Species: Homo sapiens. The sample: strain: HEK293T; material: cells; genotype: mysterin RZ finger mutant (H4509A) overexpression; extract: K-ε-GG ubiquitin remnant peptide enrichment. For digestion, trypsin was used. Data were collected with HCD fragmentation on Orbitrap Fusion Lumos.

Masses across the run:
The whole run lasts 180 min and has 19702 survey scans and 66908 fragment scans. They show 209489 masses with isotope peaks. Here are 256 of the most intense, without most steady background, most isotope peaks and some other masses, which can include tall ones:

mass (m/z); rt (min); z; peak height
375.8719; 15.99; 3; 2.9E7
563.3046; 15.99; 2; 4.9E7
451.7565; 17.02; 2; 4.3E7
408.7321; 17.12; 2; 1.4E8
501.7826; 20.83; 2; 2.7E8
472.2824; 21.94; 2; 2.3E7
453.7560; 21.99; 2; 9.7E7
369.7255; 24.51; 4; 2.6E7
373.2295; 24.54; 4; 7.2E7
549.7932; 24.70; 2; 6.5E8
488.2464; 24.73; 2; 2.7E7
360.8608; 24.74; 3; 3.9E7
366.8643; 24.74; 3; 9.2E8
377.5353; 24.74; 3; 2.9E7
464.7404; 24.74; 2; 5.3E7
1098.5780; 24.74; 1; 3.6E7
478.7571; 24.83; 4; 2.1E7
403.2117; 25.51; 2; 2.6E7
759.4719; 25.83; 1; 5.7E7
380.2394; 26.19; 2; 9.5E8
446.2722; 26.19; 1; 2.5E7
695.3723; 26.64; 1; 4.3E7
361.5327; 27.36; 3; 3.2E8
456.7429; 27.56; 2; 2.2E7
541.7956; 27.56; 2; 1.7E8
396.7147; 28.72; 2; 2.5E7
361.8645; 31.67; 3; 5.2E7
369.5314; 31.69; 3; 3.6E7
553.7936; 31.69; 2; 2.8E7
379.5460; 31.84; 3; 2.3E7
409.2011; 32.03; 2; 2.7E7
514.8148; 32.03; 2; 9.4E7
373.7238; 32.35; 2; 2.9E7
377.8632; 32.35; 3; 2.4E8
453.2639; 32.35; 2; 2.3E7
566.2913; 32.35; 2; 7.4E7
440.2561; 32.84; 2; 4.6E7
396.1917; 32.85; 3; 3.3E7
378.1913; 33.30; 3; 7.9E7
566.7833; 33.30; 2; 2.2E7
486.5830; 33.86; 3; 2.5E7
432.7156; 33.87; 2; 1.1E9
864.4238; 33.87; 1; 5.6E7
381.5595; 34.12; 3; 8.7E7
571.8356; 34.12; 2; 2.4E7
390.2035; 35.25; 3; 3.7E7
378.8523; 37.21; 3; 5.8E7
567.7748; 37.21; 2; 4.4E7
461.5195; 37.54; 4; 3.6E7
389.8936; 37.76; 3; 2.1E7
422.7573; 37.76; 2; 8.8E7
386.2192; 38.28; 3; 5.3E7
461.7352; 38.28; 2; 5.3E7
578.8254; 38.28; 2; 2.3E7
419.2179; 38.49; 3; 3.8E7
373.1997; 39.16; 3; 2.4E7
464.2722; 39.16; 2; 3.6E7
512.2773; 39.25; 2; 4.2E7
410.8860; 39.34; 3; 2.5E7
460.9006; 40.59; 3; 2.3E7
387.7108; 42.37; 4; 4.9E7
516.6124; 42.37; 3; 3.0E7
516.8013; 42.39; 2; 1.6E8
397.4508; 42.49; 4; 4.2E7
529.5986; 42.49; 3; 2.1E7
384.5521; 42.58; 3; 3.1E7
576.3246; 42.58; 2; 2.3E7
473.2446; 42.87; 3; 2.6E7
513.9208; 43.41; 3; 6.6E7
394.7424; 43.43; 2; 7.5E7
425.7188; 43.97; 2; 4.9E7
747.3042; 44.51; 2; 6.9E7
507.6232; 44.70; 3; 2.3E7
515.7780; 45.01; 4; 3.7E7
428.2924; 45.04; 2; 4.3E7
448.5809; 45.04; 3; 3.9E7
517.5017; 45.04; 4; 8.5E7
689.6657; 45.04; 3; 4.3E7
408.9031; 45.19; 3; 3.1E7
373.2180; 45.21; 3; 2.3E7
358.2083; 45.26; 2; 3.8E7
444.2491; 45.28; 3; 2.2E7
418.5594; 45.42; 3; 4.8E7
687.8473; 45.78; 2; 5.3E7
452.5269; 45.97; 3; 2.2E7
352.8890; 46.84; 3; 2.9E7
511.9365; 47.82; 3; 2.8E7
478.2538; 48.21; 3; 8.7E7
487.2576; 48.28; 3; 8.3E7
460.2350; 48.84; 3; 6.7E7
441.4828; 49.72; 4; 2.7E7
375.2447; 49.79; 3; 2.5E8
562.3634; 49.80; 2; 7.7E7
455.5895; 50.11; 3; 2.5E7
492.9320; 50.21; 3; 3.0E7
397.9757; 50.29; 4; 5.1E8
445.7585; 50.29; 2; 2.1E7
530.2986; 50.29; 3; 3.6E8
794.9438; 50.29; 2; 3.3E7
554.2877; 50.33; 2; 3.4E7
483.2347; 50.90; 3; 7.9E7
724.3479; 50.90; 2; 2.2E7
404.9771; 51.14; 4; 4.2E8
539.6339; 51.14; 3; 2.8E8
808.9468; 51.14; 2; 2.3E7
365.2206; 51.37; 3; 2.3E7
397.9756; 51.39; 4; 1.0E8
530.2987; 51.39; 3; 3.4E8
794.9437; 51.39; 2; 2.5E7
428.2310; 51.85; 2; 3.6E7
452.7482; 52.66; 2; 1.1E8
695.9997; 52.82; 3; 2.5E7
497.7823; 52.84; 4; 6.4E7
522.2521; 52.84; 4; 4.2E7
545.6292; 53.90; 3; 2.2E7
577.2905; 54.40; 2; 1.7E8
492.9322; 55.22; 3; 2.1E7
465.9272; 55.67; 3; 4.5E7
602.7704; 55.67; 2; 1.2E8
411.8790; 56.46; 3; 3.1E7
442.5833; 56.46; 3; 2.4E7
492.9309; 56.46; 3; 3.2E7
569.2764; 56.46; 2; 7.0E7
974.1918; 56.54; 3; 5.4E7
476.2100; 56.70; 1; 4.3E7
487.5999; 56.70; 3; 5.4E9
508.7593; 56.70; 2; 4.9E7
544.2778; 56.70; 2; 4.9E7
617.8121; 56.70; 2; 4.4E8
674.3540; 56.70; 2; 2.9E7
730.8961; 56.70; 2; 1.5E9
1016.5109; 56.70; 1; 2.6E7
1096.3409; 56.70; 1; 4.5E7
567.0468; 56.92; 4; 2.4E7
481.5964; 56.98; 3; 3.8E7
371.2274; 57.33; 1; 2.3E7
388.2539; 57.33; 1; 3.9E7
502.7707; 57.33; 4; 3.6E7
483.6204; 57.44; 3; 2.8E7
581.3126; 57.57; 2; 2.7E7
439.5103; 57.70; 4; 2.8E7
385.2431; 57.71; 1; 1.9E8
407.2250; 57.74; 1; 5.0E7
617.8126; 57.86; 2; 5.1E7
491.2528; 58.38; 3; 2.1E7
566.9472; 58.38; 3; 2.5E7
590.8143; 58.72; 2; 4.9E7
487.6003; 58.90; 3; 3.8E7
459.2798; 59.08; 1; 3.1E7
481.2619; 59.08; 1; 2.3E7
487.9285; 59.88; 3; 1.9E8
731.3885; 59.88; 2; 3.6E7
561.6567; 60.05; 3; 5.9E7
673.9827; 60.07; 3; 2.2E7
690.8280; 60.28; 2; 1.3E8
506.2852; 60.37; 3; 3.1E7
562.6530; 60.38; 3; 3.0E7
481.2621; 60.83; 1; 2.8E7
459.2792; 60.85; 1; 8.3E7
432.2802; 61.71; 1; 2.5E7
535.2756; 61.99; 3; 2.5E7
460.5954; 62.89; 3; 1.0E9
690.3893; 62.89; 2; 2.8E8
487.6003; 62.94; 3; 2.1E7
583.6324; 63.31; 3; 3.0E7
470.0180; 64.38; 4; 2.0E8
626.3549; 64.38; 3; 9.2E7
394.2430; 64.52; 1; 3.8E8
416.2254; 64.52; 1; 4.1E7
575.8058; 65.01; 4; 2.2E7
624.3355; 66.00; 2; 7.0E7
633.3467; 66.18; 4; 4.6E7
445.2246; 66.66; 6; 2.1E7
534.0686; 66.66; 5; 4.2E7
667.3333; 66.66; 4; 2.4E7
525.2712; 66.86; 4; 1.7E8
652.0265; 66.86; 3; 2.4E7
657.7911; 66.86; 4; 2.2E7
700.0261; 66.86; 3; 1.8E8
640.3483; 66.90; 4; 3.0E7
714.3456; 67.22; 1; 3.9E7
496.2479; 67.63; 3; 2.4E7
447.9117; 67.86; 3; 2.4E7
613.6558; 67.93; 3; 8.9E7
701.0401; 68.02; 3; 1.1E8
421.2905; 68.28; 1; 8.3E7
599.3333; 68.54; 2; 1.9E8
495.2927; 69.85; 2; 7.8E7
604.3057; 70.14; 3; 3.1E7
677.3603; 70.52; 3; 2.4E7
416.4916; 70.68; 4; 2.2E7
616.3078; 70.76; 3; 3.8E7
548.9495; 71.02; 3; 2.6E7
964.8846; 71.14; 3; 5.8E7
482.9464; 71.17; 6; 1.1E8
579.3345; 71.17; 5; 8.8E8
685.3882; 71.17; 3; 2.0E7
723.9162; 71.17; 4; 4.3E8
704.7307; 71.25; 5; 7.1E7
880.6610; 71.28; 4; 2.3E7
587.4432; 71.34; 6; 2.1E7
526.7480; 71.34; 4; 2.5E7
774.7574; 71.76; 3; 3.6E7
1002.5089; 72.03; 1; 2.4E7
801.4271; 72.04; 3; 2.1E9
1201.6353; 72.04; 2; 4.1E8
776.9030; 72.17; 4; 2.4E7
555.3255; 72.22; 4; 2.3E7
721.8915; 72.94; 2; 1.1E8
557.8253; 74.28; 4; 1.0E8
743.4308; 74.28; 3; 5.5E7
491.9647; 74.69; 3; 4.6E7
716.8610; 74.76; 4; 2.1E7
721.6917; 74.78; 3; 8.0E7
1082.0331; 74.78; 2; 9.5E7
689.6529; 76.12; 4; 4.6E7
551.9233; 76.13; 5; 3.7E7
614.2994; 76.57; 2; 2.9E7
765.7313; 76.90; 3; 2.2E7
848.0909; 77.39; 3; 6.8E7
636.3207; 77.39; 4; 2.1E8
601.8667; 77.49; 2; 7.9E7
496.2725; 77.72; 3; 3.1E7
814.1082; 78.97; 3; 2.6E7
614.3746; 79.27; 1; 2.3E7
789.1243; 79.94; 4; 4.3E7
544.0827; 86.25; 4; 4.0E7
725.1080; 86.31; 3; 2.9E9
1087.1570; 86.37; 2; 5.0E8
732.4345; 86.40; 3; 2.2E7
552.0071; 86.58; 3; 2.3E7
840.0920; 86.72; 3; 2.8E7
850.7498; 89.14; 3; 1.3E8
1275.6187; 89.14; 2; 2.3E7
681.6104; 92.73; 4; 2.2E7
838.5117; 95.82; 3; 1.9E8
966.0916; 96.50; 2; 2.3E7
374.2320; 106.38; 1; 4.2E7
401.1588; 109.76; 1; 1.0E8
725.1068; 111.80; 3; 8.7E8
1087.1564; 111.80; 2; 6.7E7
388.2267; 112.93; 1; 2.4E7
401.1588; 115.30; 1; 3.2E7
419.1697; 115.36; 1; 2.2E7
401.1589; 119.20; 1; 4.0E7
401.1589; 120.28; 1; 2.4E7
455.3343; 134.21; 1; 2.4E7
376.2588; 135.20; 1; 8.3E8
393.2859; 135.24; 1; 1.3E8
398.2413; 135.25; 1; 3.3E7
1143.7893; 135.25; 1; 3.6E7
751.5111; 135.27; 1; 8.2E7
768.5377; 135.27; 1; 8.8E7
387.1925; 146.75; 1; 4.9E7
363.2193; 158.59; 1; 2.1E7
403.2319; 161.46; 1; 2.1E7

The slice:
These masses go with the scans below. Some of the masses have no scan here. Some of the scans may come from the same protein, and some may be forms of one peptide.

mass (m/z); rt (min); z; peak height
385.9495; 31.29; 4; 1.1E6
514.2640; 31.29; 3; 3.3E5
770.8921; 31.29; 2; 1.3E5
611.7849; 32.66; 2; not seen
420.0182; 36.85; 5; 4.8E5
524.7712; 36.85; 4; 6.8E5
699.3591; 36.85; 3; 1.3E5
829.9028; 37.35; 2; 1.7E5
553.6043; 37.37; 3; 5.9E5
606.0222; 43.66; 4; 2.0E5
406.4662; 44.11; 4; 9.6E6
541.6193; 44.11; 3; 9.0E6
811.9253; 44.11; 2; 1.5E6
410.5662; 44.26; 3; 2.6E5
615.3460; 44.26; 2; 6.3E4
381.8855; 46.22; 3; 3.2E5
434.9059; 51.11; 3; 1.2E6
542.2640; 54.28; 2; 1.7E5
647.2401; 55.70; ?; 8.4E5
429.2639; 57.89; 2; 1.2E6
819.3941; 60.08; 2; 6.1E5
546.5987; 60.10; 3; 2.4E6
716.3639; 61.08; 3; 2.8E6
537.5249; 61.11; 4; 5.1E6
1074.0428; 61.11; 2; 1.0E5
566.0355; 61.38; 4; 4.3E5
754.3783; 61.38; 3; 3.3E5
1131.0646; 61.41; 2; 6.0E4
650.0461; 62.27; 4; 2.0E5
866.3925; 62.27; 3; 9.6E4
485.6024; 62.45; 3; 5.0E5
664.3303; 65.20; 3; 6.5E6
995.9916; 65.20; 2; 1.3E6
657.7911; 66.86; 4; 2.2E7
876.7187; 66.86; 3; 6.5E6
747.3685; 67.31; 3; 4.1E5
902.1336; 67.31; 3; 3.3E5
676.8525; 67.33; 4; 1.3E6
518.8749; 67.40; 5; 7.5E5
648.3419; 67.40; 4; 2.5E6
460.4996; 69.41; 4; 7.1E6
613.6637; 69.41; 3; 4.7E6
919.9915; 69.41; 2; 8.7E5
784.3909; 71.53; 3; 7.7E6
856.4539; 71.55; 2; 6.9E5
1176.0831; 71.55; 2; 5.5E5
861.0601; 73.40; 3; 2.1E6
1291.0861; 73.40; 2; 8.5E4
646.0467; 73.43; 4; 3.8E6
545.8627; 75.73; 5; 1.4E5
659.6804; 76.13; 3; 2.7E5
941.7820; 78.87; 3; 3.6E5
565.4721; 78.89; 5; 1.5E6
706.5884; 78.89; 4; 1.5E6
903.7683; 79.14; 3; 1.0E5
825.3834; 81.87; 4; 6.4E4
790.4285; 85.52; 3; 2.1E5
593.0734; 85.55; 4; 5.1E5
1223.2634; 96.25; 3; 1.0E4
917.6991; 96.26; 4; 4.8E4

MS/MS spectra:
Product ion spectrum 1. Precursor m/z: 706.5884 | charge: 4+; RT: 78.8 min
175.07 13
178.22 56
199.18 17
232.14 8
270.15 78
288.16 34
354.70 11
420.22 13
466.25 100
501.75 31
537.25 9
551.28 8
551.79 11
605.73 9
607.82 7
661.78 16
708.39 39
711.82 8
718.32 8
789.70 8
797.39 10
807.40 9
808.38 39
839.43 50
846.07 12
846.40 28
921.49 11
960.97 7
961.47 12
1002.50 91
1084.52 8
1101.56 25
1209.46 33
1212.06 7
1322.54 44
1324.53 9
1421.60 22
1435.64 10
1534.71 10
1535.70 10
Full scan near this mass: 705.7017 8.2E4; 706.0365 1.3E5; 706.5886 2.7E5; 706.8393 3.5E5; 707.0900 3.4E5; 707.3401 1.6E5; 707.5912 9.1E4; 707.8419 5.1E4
Peptide: SSLLGSGDWHQYYDIVYMK(gg)PHGR (near certain)
Peak labels: 175.07: b2; 232.14: y2; 270.15: b3-18; 288.16: b3; 354.70: y5^2; 420.22: y6^2; 466.25: y4; 501.75: y7^2; 537.25: int. YMK(gg); 551.28: y8^2; 607.82: y9^2; 708.39: y5; 808.38: y19^3; 839.43: y6; 846.07: y20^3; 846.40: y20^3 iso1; 960.97: y14^2; 961.47: y14^2 iso1; 1002.50: y7; 1101.56: y8; 1212.06: y19^2

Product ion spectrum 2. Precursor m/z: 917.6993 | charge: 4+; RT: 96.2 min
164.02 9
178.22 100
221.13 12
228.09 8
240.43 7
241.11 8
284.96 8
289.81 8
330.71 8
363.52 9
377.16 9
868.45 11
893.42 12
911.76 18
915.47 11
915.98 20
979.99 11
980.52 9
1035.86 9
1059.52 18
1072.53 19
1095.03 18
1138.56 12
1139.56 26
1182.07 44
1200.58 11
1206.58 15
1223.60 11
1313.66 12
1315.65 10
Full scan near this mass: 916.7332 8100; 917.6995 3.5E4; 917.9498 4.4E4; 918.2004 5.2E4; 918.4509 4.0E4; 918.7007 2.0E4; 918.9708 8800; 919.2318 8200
Peptide: TFEK(gg)C(cam)IIEAVSSAC(cam)QSQTSILQGFSYSDLRK (very likely)
Peak labels: 221.13: a2; 868.45: y7; 893.42: b6; 915.47: y16^2; 915.98: y16^2 iso1; 1059.52: y18^2; 1072.53: y9; 1095.03: y19^2; 1138.56: y20^2; 1182.07: y21^2; 1200.58: y10; 1206.58: b9; 1313.66: y11

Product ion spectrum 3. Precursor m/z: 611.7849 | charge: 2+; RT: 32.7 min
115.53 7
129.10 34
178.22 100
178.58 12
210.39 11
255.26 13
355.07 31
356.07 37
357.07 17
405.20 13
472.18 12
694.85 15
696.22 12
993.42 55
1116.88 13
Peptide: TKDEMAAAEEK (toss-up)
Peak labels: 129.10: y1-18; 405.20: y3; 993.42: y9

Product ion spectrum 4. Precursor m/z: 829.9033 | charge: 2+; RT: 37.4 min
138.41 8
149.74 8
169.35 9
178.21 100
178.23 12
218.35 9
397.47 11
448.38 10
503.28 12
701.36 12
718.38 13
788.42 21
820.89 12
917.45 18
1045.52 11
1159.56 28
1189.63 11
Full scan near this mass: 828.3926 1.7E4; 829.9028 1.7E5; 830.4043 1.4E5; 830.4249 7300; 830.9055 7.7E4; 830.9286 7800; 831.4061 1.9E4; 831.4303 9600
Peptide: EQK(gg)NQEADVQEVK (near certain)
Peak labels: 503.28: y4; 701.36: y11^2; 788.42: y7; 820.89: prec-18^2; 917.45: y8; 1045.52: y9; 1159.56: y10

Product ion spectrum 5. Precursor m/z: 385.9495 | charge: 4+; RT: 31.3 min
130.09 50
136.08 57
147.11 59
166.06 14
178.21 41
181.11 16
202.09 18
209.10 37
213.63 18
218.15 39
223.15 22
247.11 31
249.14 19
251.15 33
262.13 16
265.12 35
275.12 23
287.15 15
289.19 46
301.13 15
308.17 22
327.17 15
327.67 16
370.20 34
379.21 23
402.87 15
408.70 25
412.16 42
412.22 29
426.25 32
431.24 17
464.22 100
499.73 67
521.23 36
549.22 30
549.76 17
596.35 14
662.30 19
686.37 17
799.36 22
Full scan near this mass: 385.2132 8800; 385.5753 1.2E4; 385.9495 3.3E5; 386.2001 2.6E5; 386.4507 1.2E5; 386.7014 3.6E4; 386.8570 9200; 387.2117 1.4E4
Peptide: EYHHLHQAVHAAK (near certain)
Peak labels: 130.09: y1-17; 136.08: imm(Y); 147.11: y1; 181.11: int. HA-28; 209.10: int. HA; 213.63: y4^2; 218.15: y2; 223.15: int. HL-28; 251.15: int. HL; 265.12: a2; 275.12: int. HH; 289.19: y3; 301.13: int. YH; 308.17: int. AVH; 379.21: int. LHQ; 412.16: b3-18; 426.25: y4; 431.24: y8^2; 464.22: b7-18^2; 499.73: b8-18^2; 549.22: b4-18; 549.76: b9-17^2; 596.35: y6; 662.30: b5-18; 799.36: b6-18

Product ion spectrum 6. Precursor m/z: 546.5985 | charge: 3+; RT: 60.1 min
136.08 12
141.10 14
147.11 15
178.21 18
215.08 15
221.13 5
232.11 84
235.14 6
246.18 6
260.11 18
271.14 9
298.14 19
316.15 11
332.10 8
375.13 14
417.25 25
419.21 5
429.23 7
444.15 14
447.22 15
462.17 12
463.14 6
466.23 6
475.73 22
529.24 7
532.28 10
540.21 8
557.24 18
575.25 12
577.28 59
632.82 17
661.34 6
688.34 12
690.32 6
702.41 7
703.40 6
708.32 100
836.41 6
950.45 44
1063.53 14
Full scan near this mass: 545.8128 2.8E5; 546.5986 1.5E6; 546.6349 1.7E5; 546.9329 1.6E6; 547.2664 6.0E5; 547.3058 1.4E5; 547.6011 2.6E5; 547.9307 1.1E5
Peptide: C(cam)VDSLLK(gg)MC(cam)GNVK (near certain)
Peak labels: 147.11: y1; 232.11: a2; 246.18: y2; 260.11: b2; 271.14: int. GNV; 298.14: int. DSL-18; 316.15: int. DSL; 332.10: int. C(cam)GN; 375.13: b3; 417.25: y4; 444.15: b4-18; 462.17: b4; 463.14: int. MC(cam)GN; 475.73: y7^2; 532.28: y8^2; 557.24: b5-18; 575.25: b5; 577.28: y5; 688.34: b6; 708.32: y6; 950.45: y7; 1063.53: y8

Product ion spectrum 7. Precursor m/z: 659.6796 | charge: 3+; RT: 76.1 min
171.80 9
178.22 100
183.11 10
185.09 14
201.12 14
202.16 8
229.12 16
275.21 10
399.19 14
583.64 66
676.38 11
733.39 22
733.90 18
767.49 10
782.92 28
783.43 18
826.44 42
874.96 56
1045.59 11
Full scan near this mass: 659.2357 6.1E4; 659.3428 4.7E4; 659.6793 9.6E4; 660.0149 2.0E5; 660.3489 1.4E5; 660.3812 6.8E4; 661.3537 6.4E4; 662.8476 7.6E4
Peptide: LDPSVDFSAFMK(gg)HLKK (likely); else LDPSVDFSAFMKHLK(gg)K (long shot); else LDPSVDFSAFMKHLKK(gg) (long shot)
These differ only in where the modification sits.
Peak labels (best match): 185.09: int. PS; 201.12: a2; 229.12: b2; 275.21: y2; 399.19: int. DPSV; 583.64: y14^3; 733.39: y11^2; 767.49: y5; 782.92: y12^2; 826.44: y13^2; 874.96: y14^2; 1045.59: y7

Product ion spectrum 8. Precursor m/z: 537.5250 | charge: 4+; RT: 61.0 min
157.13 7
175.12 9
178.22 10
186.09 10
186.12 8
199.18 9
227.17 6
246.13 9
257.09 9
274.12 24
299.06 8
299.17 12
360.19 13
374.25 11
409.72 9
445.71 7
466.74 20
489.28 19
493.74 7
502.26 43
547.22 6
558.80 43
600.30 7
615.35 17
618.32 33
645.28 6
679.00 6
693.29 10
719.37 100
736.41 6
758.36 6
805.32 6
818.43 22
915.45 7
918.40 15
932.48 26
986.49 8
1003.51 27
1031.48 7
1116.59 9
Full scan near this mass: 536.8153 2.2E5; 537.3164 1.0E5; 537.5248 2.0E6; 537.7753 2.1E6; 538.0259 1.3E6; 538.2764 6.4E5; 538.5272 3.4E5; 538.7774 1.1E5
Peptide: LC(cam)GTDEK(gg)ILANVTEDAKR (near certain)
Peak labels: 175.12: y1; 186.09: int. AN; 199.18: int. IL-28; 227.17: int. IL; 246.13: a2; 274.12: b2; 299.17: int. LAN; 360.19: y6^2; 374.25: y3; 409.72: y7^2; 466.74: y8^2; 489.28: y4; 493.74: y9-17^2; 502.26: y9^2; 547.22: b5; 558.80: y10^2; 600.30: y5-18; 615.35: y11^2; 618.32: y5; 719.37: y6; 736.41: y12^2; 818.43: y7; 915.45: y8-17; 918.40: b7; 932.48: y8; 986.49: y9-17; 1003.51: y9; 1031.48: b8; 1116.59: y10

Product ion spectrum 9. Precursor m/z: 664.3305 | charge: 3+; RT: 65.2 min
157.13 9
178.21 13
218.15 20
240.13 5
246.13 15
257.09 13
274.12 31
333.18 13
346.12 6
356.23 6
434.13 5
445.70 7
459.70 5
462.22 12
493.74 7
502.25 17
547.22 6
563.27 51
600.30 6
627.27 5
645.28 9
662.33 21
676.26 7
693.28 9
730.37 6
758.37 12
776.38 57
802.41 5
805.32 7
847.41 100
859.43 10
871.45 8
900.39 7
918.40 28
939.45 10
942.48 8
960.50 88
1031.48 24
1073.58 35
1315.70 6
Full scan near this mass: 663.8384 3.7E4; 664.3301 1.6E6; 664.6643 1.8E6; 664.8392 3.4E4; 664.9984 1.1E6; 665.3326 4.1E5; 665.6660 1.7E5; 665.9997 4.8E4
Against scan 8, this peptide measures about 156.10 Da lighter. The peaks in common include scan 8's b2, b5, b7 and b8. Moved by the same mass: scan 8's y3 to 218.15 (y2 here), y4 to 333.18 (y3 here), y5 to 462.22 (y4 here), y6 to 563.27 (y5 here), y7 to 662.33 (y6 here).
Peptide: LC(cam)GTDEK(gg)ILANVTEDAK (near certain)
Peak labels: 218.15: y2; 246.13: a2; 274.12: b2; 333.18: y3; 346.12: int. TDE; 356.23: int. K(gg)I; 434.13: int. C(cam)GTD; 459.70: b7^2; 462.22: y4; 547.22: b5; 563.27: y5; 600.30: int. DEK(gg)I; 662.33: y6; 676.26: b6; 758.37: y7-18; 776.38: y7; 847.41: y8; 859.43: y15^2; 900.39: b7-18; 918.40: b7; 939.45: y16^2; 942.48: y9-18; 960.50: y9; 1031.48: b8; 1073.58: y10

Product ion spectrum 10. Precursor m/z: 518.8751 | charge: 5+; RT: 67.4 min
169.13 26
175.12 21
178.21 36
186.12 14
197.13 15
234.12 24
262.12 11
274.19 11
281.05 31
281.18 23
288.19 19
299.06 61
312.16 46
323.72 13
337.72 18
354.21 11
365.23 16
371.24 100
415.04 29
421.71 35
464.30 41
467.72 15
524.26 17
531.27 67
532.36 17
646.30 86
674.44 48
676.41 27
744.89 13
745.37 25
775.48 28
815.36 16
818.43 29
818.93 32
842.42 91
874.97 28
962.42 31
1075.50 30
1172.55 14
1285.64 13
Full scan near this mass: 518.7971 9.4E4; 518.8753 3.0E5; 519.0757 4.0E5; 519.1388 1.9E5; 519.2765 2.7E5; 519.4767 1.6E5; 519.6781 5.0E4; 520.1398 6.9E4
Peptide: KHVVPLPDGK(gg)STDFLPVDC(cam)PVR (near certain)
Peak labels: 169.13: int. VP-28; 175.12: y1; 186.12: y3^2; 197.13: int. VP; 274.19: y2; 281.18: b5^2; 312.16: int. PVD; 337.72: b6^2; 354.21: y3-17; 365.23: b3; 371.24: y3; 421.71: y7^2; 464.30: b4; 531.27: y4; 646.30: y5; 674.44: b6; 744.89: b13^2; 745.37: y6; 818.43: b14^2; 818.93: b14^2 iso1; 842.42: y7; 874.97: b15^2

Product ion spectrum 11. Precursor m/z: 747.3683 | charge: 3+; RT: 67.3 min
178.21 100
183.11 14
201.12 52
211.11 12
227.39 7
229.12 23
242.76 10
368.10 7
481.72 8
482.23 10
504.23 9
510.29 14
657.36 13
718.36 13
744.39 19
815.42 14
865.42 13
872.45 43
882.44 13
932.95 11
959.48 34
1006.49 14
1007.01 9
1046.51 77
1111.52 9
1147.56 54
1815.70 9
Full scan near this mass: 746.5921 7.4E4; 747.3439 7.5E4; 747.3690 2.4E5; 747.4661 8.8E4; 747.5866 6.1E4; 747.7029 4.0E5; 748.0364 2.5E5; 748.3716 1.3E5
Peptide: EVFTK(gg)NM(ox)LTSSGASFTYVK (near certain)
Peak labels: 201.12: a2; 211.11: b2-18; 229.12: b2; 481.72: b7-18^2; 510.29: y4; 657.36: y5; 744.39: y6; 815.42: y7; 872.45: y8; 882.44: y15^2; 932.95: y16^2; 959.48: y9; 1006.49: y17^2; 1046.51: y10; 1147.56: y11

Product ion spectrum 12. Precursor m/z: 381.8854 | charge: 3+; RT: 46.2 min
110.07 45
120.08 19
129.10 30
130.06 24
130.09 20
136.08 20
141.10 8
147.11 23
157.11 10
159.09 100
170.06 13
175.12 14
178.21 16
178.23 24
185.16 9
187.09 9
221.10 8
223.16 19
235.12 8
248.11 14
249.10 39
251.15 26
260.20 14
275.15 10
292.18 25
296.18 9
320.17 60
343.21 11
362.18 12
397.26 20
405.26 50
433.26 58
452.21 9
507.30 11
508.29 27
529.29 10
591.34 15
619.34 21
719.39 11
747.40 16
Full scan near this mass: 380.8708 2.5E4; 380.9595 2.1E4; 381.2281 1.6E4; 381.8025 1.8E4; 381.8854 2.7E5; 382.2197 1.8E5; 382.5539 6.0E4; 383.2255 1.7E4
Peptide: RYLWQHLK (near certain)
Peak labels: 110.07: imm(H); 129.10: y1-18; 130.09: y1-17; 136.08: imm(Y); 147.11: y1; 159.09: imm(W); 223.16: int. HL-28; 251.15: int. HL; 260.20: y2; 292.18: a2; 320.17: b2; 397.26: y3; 405.26: a3; 433.26: b3; 452.21: int. WQH; 507.30: y4-18; 508.29: y4-17; 591.34: a4; 619.34: b4; 719.39: a5; 747.40: b5

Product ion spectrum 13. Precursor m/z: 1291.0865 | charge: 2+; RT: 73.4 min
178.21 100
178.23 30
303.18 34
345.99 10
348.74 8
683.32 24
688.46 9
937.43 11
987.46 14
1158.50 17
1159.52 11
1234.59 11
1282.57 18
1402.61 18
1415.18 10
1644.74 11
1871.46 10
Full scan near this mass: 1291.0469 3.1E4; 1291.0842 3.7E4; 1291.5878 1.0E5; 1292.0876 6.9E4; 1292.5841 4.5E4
Peptide: YTDLDSELK(gg)IMC(cam)TVDHQDQR (very likely)
Peak labels: 303.18: y2; 683.32: y5; 937.43: b8; 987.46: y15^2; 1158.50: y9; 1282.57: prec-17^2; 1402.61: y11; 1644.74: y12

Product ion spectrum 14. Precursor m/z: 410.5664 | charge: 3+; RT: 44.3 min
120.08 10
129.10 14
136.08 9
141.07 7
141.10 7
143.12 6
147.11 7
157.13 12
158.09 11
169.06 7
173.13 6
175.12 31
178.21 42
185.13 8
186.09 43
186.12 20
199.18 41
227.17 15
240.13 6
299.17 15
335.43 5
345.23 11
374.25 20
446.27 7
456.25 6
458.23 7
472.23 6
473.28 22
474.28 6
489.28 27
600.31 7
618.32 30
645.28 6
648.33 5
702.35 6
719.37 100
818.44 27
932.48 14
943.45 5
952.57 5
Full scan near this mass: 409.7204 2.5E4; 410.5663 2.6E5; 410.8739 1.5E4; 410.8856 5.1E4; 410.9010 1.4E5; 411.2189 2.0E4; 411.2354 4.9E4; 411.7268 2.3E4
Relative to scan 8, this peptide measures about 917.39 Da lighter. The peaks in common include scan 8's y1, y3, y4, y5, y6, y7 and y8.
Peptide: ILANVTEDAKR (near certain)
Peak labels: 157.13: int. LA-28; 158.09: y1-17; 175.12: y1; 185.13: int. LA; 186.09: int. AN; 199.18: a2; 227.17: b2; 299.17: int. LAN; 374.25: y3; 458.23: y8-17^2; 489.28: y4; 600.31: y5-18; 618.32: y5; 719.37: y6; 818.44: y7; 932.48: y8

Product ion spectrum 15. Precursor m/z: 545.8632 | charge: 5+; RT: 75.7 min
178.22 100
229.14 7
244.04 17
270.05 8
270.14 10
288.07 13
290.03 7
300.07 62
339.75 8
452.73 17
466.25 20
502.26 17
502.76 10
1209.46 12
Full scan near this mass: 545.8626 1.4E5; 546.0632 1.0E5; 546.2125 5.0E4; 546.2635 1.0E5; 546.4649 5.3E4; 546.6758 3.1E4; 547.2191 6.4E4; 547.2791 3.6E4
Against scan 1, the neutral mass is about 98.04 Da lighter. Recurring here: scan 1's y4. Moved by the same mass, divided by the ion's charge: scan 1's y7^2 to 452.73, y8^2 to 502.26.
Peptide: SSLLGSGDWHQYYDIVYM(ox)KPHGR (toss-up)
Peak labels: 270.14: b3-18; 452.73: y7^2; 466.25: y4; 502.26: y8^2

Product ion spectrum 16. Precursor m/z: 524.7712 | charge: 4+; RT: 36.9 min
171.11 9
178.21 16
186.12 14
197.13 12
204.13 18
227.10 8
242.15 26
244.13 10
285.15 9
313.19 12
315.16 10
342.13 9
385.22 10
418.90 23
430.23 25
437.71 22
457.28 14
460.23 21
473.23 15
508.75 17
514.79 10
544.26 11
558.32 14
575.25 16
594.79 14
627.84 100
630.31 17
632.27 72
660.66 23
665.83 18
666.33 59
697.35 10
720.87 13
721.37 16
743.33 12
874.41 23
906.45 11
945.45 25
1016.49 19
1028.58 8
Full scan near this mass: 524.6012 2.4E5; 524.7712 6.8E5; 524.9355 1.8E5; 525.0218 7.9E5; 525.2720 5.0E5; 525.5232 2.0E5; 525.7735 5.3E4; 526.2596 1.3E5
Peptide: VGKNEQGEPEDLK(gg)KPEGK (near certain)
Peak labels: 186.12: y2-18; 204.13: y2; 315.16: y3-18; 342.13: int. PED; 418.90: y10^3; 430.23: y4; 457.28: y7^2; 514.79: y8^2; 558.32: y5; 627.84: y10^2; 666.33: y17^3; 697.35: int. PEDLK(gg); 720.87: y12^2; 721.37: y12^2 iso1; 906.45: y15^2; 1028.58: y8

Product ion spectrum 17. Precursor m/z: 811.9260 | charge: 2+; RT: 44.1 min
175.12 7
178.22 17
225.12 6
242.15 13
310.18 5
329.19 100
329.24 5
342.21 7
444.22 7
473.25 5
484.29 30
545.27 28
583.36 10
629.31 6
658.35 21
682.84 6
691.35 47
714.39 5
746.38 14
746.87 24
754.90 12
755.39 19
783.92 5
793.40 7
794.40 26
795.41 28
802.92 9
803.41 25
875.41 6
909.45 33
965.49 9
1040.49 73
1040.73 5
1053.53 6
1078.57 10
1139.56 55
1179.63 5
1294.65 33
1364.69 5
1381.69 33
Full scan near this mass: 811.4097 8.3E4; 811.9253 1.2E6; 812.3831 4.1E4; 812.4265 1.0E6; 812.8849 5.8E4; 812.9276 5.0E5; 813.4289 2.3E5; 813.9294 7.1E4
Peptide: LQK(gg)VMNHITDGPR (near certain)
Peak labels: 175.12: y1; 225.12: b2-17; 242.15: b2; 329.19: y3; 342.21: int. K(gg)V; 444.22: y4; 473.25: int. K(gg)VM; 484.29: b3; 545.27: y5; 583.36: b4; 658.35: y6; 682.84: y11-17^2; 691.35: y11^2; 714.39: b5; 746.38: y12-18^2; 746.87: y12-17^2; 755.39: y12^2; 795.41: y7; 802.92: prec-18^2; 803.41: prec-17^2; 909.45: y8; 965.49: b7; 1040.49: y9; 1078.57: b8; 1139.56: y10; 1179.63: b9; 1294.65: b10; 1364.69: y11-17; 1381.69: y11

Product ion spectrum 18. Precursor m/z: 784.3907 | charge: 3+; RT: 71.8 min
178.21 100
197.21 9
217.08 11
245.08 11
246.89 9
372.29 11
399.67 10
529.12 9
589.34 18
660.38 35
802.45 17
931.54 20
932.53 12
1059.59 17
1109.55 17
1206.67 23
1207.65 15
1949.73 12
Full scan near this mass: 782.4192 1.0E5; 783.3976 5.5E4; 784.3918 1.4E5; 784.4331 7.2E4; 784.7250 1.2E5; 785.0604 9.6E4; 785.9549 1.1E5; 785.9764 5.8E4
Peptide: DETGNNSVQTVFQGTLAATK(gg)R (very likely)
Peak labels: 217.08: a2; 245.08: b2; 589.34: y4; 660.38: y5; 931.54: y8; 1059.59: y9; 1109.55: y20-18^2; 1206.67: y10

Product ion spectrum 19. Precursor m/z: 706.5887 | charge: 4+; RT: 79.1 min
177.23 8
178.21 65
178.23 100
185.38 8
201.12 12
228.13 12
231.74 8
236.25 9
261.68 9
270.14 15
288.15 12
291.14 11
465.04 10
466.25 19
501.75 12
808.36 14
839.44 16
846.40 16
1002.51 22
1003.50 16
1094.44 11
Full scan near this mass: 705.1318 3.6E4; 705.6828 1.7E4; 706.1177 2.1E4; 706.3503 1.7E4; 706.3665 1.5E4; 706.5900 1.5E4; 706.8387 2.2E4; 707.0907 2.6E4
Same precursor as scan 1 and at about the same time. The peaks in common include scan 1's b3, y4, y6, y7, y7^2 and y19^3.
Peptide: SSLLGSGDWHQYYDIVYMK(gg)PHGR (toss-up)
Peak labels: 270.14: b3-18; 288.15: b3; 466.25: y4; 501.75: y7^2; 808.36: y19^3; 839.44: y6; 1002.51: y7

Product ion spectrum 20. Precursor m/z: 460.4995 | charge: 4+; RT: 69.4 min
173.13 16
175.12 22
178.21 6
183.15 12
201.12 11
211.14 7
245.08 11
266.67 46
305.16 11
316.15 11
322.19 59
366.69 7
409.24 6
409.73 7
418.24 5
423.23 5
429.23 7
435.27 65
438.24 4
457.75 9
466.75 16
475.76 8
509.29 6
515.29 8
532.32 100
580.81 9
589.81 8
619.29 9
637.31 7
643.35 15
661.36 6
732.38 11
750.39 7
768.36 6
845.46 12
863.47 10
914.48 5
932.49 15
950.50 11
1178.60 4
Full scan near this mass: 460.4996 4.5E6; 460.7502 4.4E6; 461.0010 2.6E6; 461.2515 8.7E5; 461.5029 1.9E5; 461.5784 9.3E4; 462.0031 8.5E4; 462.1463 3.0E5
Peptide: EK(gg)QHLLSIDEPLFR (near certain)
Peak labels: 173.13: int. LS-28; 175.12: y1; 183.15: int. PL-28; 201.12: int. LS; 211.14: int. PL; 245.08: int. DE; 266.67: y4^2; 305.16: y2-17; 316.15: int. SID; 322.19: y2; 366.69: b5-18^2; 418.24: y3-17; 423.23: b6-18^2; 429.23: int. LSID; 435.27: y3; 466.75: b7-18^2; 475.76: b7^2; 515.29: y4-17; 532.32: y4; 580.81: b9-18^2; 589.81: b9^2; 619.29: b4-18; 637.31: b4; 643.35: y5-18; 661.36: y5; 732.38: b5-18; 750.39: b5; 845.46: b6-18; 863.47: b6; 932.49: b7-18; 950.50: b7; 1178.60: b9

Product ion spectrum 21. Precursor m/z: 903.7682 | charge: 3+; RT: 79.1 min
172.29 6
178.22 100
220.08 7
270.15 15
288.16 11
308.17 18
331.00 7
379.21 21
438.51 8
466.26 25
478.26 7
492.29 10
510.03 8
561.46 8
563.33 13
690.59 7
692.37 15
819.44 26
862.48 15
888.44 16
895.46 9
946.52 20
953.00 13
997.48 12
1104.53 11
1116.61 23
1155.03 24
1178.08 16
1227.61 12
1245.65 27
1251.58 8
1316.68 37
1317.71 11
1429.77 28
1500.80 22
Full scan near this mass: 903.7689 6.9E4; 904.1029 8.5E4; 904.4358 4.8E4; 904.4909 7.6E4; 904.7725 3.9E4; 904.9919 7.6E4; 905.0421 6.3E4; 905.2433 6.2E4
Against scan 1, the neutral mass is about 114.04 Da lighter. Shared peaks include scan 1's b3 and y4. Shifted by that mass, divided by the ion's charge: scan 1's y7 to 888.44, y19^2 to 1155.03.
Peptide: SSLLGSGDWHQYYDIVYMKPHGR (toss-up)
Peak labels: 270.15: b3-18; 288.16: b3; 466.26: y4; 888.44: y7; 1155.03: y19^2

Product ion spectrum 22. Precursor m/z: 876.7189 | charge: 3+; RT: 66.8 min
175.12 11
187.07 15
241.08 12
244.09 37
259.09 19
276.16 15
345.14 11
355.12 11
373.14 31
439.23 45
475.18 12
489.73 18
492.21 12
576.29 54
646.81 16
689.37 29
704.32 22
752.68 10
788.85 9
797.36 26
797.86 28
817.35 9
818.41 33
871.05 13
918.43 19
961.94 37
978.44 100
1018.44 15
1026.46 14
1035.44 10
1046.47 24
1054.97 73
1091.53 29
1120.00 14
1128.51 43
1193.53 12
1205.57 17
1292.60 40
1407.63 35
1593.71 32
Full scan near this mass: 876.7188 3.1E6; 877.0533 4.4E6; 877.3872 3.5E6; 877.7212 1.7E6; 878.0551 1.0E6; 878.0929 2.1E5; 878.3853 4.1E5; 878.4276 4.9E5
Peptide: GGEEFGESK(gg)WDSNIC(cam)ELHYTR (near certain)
Peak labels: 175.12: y1; 187.07: int. GE; 241.08: int. EE-18; 244.09: b3; 259.09: int. EE; 276.16: y2; 345.14: a4; 355.12: b4-18; 373.14: b4; 439.23: y3; 489.73: y7^2; 576.29: y4; 646.81: y10^2; 689.37: y5; 704.32: y11^2; 788.85: y12-17^2; 797.36: y12^2; 797.86: y12^2 iso1; 817.35: b14-17^2; 818.41: y6; 871.05: prec-17^3; 918.43: y13^2; 961.94: y14^2; 978.44: y7; 1026.46: y15^2; 1035.44: b9; 1046.47: y16-17^2; 1054.97: y16^2; 1091.53: y8; 1120.00: y17-17^2; 1128.51: y17^2; 1205.57: y9; 1292.60: y10; 1407.63: y11; 1593.71: y12

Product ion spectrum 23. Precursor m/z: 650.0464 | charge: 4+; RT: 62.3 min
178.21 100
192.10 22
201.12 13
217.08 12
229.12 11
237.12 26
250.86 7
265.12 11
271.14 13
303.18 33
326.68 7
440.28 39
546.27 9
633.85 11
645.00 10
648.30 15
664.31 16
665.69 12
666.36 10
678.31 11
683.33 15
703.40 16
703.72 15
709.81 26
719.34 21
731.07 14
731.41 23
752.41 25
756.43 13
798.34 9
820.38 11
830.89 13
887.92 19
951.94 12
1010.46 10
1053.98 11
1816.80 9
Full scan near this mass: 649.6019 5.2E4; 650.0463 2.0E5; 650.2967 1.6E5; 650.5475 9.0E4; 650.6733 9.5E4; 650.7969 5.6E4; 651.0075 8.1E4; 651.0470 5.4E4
Peptide: YTDLDSELK(gg)IM(ox)C(cam)TVDHQDQR (very likely)
Peak labels: 237.12: a2; 265.12: b2; 303.18: y2; 546.27: y4; 683.33: y5; 709.81: y11^2; 798.34: y6; 830.89: y12^2; 951.94: y14^2

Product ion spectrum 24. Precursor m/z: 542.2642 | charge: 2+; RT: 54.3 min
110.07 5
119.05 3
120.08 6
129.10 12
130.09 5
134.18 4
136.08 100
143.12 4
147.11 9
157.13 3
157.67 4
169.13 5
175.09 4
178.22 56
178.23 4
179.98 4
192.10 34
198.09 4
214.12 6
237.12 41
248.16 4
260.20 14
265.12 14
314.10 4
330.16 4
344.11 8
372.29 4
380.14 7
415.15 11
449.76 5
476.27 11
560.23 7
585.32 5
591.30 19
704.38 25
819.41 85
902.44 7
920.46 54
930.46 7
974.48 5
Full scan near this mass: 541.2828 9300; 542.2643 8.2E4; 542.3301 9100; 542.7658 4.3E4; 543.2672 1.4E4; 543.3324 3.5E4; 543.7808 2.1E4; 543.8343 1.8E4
Peptide: YTDLDSELK (near certain)
Peak labels: 129.10: y1-18; 130.09: y1-17; 136.08: imm(Y); 147.11: y1; 237.12: a2; 260.20: y2; 265.12: b2; 330.16: int. TDL; 380.14: b3; 476.27: y4; 591.30: y5; 704.38: y6; 819.41: y7; 902.44: y8-18; 920.46: y8

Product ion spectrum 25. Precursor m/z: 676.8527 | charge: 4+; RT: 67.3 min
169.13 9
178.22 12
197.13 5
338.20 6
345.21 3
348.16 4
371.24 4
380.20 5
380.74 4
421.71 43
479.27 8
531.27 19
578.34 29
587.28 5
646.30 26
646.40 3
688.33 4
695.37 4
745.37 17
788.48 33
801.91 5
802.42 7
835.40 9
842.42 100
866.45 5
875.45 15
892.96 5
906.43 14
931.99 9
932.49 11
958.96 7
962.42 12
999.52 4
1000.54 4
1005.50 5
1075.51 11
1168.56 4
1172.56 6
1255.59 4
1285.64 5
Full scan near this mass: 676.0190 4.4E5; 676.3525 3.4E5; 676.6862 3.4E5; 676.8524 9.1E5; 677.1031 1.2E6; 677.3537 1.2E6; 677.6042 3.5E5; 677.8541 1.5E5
Against scan 10, the neutral mass is about 114.04 Da heavier. Recurring here: scan 10's y3, y4, y5, y6, y7 and y7^2. Moved by the same mass, divided by the ion's charge: scan 10's b3 to 479.27, b4 to 578.34, b5^2 to 338.20, b6 to 788.48, b13^2 to 801.91.
Peptide: K(gg)HVVPLPDGK(gg)STDFLPVDC(cam)PVR (very likely)
Peak labels: 169.13: int. VP-28; 197.13: int. VP; 338.20: b5^2; 371.24: y3; 380.20: b2; 421.71: y7^2; 479.27: b3; 531.27: y4; 578.34: b4; 646.30: y5; 745.37: y6; 788.48: b6; 801.91: b13^2; 802.42: b13^2 iso1; 842.42: y7; 866.45: b14-18^2; 875.45: b14^2; 931.99: b15^2; 932.49: b15^2 iso1; 958.96: y16^2

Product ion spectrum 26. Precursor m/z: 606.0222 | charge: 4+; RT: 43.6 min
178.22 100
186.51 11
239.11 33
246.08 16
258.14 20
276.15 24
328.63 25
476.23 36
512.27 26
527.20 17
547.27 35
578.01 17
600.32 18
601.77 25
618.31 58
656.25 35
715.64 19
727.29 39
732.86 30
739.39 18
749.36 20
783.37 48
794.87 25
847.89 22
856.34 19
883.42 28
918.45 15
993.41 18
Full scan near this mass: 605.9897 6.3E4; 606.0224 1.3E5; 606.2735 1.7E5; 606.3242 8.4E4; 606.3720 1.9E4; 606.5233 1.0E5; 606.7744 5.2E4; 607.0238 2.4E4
Peptide: THC(cam)QEAETK(gg)TKDEMAAAEEK (likely); else THC(cam)QEAETKTK(gg)DEMAAAEEK (long shot)
These differ only in where the modification sits.
Peak labels (best match): 239.11: b2; 258.14: y2-18; 276.15: y2; 328.63: b5^2; 476.23: y4; 527.20: b4; 547.27: y5; 601.77: prec-17^4; 618.31: y6; 656.25: b5; 727.29: b6; 732.86: y12^2; 749.36: y7; 783.37: y13^2; 847.89: y14^2; 856.34: b7; 883.42: y15^2; 993.41: y9

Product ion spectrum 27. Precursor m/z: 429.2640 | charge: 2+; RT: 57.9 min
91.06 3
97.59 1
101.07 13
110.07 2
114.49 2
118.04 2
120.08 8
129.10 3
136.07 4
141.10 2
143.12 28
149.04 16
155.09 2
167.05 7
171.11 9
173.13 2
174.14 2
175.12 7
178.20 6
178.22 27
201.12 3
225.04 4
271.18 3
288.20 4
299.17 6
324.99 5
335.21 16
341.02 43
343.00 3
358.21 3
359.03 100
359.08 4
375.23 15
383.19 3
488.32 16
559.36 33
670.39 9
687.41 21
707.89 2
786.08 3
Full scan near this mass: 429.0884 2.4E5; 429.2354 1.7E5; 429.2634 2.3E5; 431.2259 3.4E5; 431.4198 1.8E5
Peptide: GLQALSLR (near certain)
Peak labels: 101.07: imm(Q); 143.12: a2; 171.11: b2; 175.12: y1; 271.18: a3; 288.20: y2; 299.17: b3; 335.21: y6-18^2; 358.21: y3-17; 375.23: y3; 488.32: y4; 559.36: y5; 670.39: y6-17; 687.41: y6

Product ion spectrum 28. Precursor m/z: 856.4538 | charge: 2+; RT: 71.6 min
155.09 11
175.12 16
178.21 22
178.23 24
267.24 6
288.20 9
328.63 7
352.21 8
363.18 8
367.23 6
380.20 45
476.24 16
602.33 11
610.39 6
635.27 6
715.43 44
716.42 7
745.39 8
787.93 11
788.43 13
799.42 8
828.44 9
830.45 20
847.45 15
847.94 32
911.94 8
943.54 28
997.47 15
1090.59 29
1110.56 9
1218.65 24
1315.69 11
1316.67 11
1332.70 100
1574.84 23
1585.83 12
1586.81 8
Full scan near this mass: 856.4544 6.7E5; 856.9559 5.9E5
Peptide: HK(gg)NQFLDIWQLR (near certain)
Peak labels: 175.12: y1; 288.20: y2; 352.21: a2; 363.18: b2-17; 380.20: b2; 476.24: b3-18; 602.33: y4; 715.43: y5; 787.93: y11^2; 788.43: y11^2 iso1; 830.45: y6; 847.45: prec-18^2; 847.94: prec-17^2; 943.54: y7; 997.47: b7; 1090.59: y8; 1110.56: b8; 1218.65: y9; 1315.69: y10-17; 1332.70: y10; 1574.84: y11

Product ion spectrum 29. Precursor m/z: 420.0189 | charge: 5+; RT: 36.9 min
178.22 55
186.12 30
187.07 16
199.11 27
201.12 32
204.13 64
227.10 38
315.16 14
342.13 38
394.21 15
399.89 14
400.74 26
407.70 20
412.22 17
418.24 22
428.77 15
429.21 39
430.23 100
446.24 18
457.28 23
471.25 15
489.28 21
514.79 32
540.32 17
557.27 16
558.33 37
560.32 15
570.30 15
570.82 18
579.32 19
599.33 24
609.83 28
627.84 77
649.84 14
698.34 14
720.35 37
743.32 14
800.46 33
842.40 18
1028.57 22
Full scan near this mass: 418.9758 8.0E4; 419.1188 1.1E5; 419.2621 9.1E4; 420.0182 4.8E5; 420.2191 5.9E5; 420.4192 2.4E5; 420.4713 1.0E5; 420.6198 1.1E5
Same neutral mass as scan 16, at another charge and at about the same time. Recurring here: scan 16's y2, y4, y5, y7^2, y8, y8^2 and y10^2.
Peptide: VGKNEQGEPEDLK(gg)KPEGK (very likely)
Peak labels: 186.12: y2-18; 187.07: int. GE; 199.11: int. EP-28; 204.13: y2; 227.10: int. EP; 315.16: y3-18; 342.13: int. PED; 400.74: y6^2; 412.22: y4-18; 429.21: int. GKNE; 430.23: y4; 457.28: y7^2; 471.25: int. DLK(gg); 514.79: y8^2; 558.33: y5; 570.30: y9-18^2; 627.84: y10^2; 800.46: y6; 842.40: b8; 1028.57: y8

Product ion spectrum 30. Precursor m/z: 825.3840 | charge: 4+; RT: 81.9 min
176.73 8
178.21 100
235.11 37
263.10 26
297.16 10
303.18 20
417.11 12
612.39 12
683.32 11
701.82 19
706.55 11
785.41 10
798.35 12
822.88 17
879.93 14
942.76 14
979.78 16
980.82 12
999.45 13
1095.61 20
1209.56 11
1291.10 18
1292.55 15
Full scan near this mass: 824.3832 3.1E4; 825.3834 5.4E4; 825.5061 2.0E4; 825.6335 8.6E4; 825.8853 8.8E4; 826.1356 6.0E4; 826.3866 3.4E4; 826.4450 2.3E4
Peptide: DFVNK(gg)YTDLDSELK(gg)IMC(cam)TVDHQDQR (toss-up)
Peak labels: 235.11: a2; 263.10: b2; 303.18: y2; 683.32: y5; 701.82: y11^2; 798.35: y6; 822.88: y12^2; 979.78: y22^3; 999.45: b23^3; 1209.56: y19^2; 1291.10: y20^2

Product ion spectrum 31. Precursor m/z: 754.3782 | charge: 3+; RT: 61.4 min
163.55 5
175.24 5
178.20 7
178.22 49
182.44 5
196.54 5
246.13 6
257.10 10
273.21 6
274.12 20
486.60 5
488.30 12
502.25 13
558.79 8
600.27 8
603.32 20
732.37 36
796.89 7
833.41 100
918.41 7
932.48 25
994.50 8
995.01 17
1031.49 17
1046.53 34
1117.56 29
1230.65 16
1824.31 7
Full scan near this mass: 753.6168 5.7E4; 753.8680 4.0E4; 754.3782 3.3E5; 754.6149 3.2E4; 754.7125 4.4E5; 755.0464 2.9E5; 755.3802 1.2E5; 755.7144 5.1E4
Relative to scan 8, the neutral mass is about 114.04 Da heavier. Recurring here: that scan's b2, b7 and b8. Moved by the same mass: scan 8's y3 to 488.30, y4 to 603.32, y5 to 732.37, y6 to 833.41, y7 to 932.48.
Peptide: LC(cam)GTDEK(gg)ILANVTEDAK(gg)R (very likely)
Peak labels: 246.13: a2; 274.12: b2; 488.30: y3; 603.32: y4; 732.37: y5; 833.41: y6; 918.41: b7; 932.48: y7; 994.50: y16^2; 995.01: y16^2 iso1; 1031.49: b8; 1046.53: y8; 1117.56: y9; 1230.65: y10

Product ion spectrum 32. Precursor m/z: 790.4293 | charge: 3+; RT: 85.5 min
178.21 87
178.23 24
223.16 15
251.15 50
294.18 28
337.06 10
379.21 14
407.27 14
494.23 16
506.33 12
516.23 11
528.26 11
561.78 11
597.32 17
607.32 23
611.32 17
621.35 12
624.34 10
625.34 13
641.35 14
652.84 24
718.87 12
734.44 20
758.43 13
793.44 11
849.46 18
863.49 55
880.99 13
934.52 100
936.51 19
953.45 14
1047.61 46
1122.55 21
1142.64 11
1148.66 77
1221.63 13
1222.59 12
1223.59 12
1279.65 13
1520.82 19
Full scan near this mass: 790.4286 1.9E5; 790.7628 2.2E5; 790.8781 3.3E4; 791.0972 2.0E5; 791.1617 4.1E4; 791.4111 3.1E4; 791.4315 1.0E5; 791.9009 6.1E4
Peptide: LHQDLK(gg)SGEVTLAEIDVIFK (near certain)
Peak labels: 223.16: a2; 251.15: b2; 294.18: y2; 379.21: b3; 407.27: y3; 494.23: b4; 506.33: y4; 561.78: b9^2; 607.32: b5; 611.32: b10^2; 621.35: y5; 652.84: b11-18^2; 734.44: y6; 849.46: b6; 863.49: y7; 934.52: y8; 1047.61: y9; 1122.55: b9; 1148.66: y10; 1221.63: b10; 1520.82: y14

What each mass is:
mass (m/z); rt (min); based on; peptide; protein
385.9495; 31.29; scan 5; EYHHLHQAVHAAK; RNF213
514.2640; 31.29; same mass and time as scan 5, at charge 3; EYHHLHQAVHAAK; RNF213
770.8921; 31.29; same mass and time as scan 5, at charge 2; EYHHLHQAVHAAK; RNF213
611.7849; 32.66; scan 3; TKDEMAAAEEK (uncertain); RNF213, if the peptide is right
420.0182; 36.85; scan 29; VGKNEQGEPEDLK(gg)KPEGK; RNF213
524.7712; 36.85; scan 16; VGKNEQGEPEDLK(gg)KPEGK; RNF213
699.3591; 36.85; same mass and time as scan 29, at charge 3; VGKNEQGEPEDLK(gg)KPEGK; RNF213
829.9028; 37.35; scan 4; EQK(gg)NQEADVQEVK; RNF213
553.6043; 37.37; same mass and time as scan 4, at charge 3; EQK(gg)NQEADVQEVK; RNF213
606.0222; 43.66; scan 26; THC(cam)QEAETK(gg)TKDEMAAAEEK (site uncertain); RNF213
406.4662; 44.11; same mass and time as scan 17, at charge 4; LQK(gg)VMNHITDGPR; RNF213
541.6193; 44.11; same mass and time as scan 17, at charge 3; LQK(gg)VMNHITDGPR; RNF213
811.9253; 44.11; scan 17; LQK(gg)VMNHITDGPR; RNF213
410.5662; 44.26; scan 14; ILANVTEDAKR; RNF213
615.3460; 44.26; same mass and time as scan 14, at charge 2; ILANVTEDAKR; RNF213
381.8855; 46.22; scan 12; RYLWQHLK; RNF213
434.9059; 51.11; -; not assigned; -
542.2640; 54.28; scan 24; YTDLDSELK; RNF213
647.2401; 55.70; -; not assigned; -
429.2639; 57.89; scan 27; GLQALSLR; RNF213
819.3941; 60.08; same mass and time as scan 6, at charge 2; C(cam)VDSLLK(gg)MC(cam)GNVK; RNF213
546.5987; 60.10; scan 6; C(cam)VDSLLK(gg)MC(cam)GNVK; RNF213
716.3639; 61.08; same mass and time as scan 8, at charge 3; LC(cam)GTDEK(gg)ILANVTEDAKR; RNF213
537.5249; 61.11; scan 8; LC(cam)GTDEK(gg)ILANVTEDAKR; RNF213
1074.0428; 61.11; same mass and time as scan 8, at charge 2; LC(cam)GTDEK(gg)ILANVTEDAKR; RNF213
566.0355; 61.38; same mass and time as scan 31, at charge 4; LC(cam)GTDEK(gg)ILANVTEDAK(gg)R; RNF213
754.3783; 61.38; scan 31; LC(cam)GTDEK(gg)ILANVTEDAK(gg)R; RNF213
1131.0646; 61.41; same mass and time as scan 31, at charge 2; LC(cam)GTDEK(gg)ILANVTEDAK(gg)R; RNF213
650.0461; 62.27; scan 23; YTDLDSELK(gg)IM(ox)C(cam)TVDHQDQR; RNF213
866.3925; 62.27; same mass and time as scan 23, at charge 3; YTDLDSELK(gg)IM(ox)C(cam)TVDHQDQR; RNF213
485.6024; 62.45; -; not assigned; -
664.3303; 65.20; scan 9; LC(cam)GTDEK(gg)ILANVTEDAK; RNF213
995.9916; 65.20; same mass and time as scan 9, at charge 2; LC(cam)GTDEK(gg)ILANVTEDAK; RNF213
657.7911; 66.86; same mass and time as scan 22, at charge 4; GGEEFGESK(gg)WDSNIC(cam)ELHYTR; RNF213
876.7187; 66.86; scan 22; GGEEFGESK(gg)WDSNIC(cam)ELHYTR; RNF213
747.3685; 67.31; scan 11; EVFTK(gg)NM(ox)LTSSGASFTYVK; RNF213
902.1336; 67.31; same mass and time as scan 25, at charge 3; K(gg)HVVPLPDGK(gg)STDFLPVDC(cam)PVR; RNF213
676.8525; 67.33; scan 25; K(gg)HVVPLPDGK(gg)STDFLPVDC(cam)PVR; RNF213
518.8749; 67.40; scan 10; KHVVPLPDGK(gg)STDFLPVDC(cam)PVR; RNF213
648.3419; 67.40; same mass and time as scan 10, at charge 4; KHVVPLPDGK(gg)STDFLPVDC(cam)PVR; RNF213
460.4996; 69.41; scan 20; EK(gg)QHLLSIDEPLFR; RNF213
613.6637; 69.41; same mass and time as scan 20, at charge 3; EK(gg)QHLLSIDEPLFR; RNF213
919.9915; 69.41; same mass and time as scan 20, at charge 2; EK(gg)QHLLSIDEPLFR; RNF213
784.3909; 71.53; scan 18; DETGNNSVQTVFQGTLAATK(gg)R; RNF213
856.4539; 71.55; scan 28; HK(gg)NQFLDIWQLR; RNF213
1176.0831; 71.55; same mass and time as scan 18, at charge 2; DETGNNSVQTVFQGTLAATK(gg)R; RNF213
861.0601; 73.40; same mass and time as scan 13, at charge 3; YTDLDSELK(gg)IMC(cam)TVDHQDQR; RNF213
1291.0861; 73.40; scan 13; YTDLDSELK(gg)IMC(cam)TVDHQDQR; RNF213
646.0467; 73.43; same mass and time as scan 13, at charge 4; YTDLDSELK(gg)IMC(cam)TVDHQDQR; RNF213
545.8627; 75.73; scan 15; SSLLGSGDWHQYYDIVYM(ox)KPHGR (uncertain); RNF213, if the peptide is right
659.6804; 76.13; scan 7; LDPSVDFSAFMK(gg)HLKK (site uncertain); RNF213
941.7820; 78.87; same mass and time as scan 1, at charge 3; SSLLGSGDWHQYYDIVYMK(gg)PHGR; RNF213
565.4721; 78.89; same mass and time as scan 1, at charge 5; SSLLGSGDWHQYYDIVYMK(gg)PHGR; RNF213
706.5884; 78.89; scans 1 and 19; SSLLGSGDWHQYYDIVYMK(gg)PHGR; RNF213
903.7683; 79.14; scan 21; SSLLGSGDWHQYYDIVYMKPHGR (uncertain); RNF213, if the peptide is right
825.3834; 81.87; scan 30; DFVNK(gg)YTDLDSELK(gg)IMC(cam)TVDHQDQR (only a guess); RNF213, if the peptide is right
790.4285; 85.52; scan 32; LHQDLK(gg)SGEVTLAEIDVIFK; RNF213
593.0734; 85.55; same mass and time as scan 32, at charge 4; LHQDLK(gg)SGEVTLAEIDVIFK; RNF213
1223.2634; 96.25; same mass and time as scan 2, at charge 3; TFEK(gg)C(cam)IIEAVSSAC(cam)QSQTSILQGFSYSDLRK; RNF213
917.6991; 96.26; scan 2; TFEK(gg)C(cam)IIEAVSSAC(cam)QSQTSILQGFSYSDLRK; RNF213

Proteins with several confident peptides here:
- Scans 1, 2, 4, 5, 6, 7, 8, 9, 10, 11, 12, 13, 14, 16, 17, 18, 20, 22, 23, 24, 25, 26, 27, 28, 29, 31 and 32: 23 peptides of E3 ubiquitin-protein ligase RNF213 (RNF213, Q63HN8). These scans cover residues 308-345, 357-369, 404-424, 484-519, 588-617, 746-759, 892-912, 916-934, 994-1024, 1063-1080, 1112-1123, 1156-1168, 1289-1308, 1314-1333, 1345-1357, 1417-1424 and 1479-1494 of its 5207 residues. Scans 3, 15, 19, 21 and 30 may belong here too.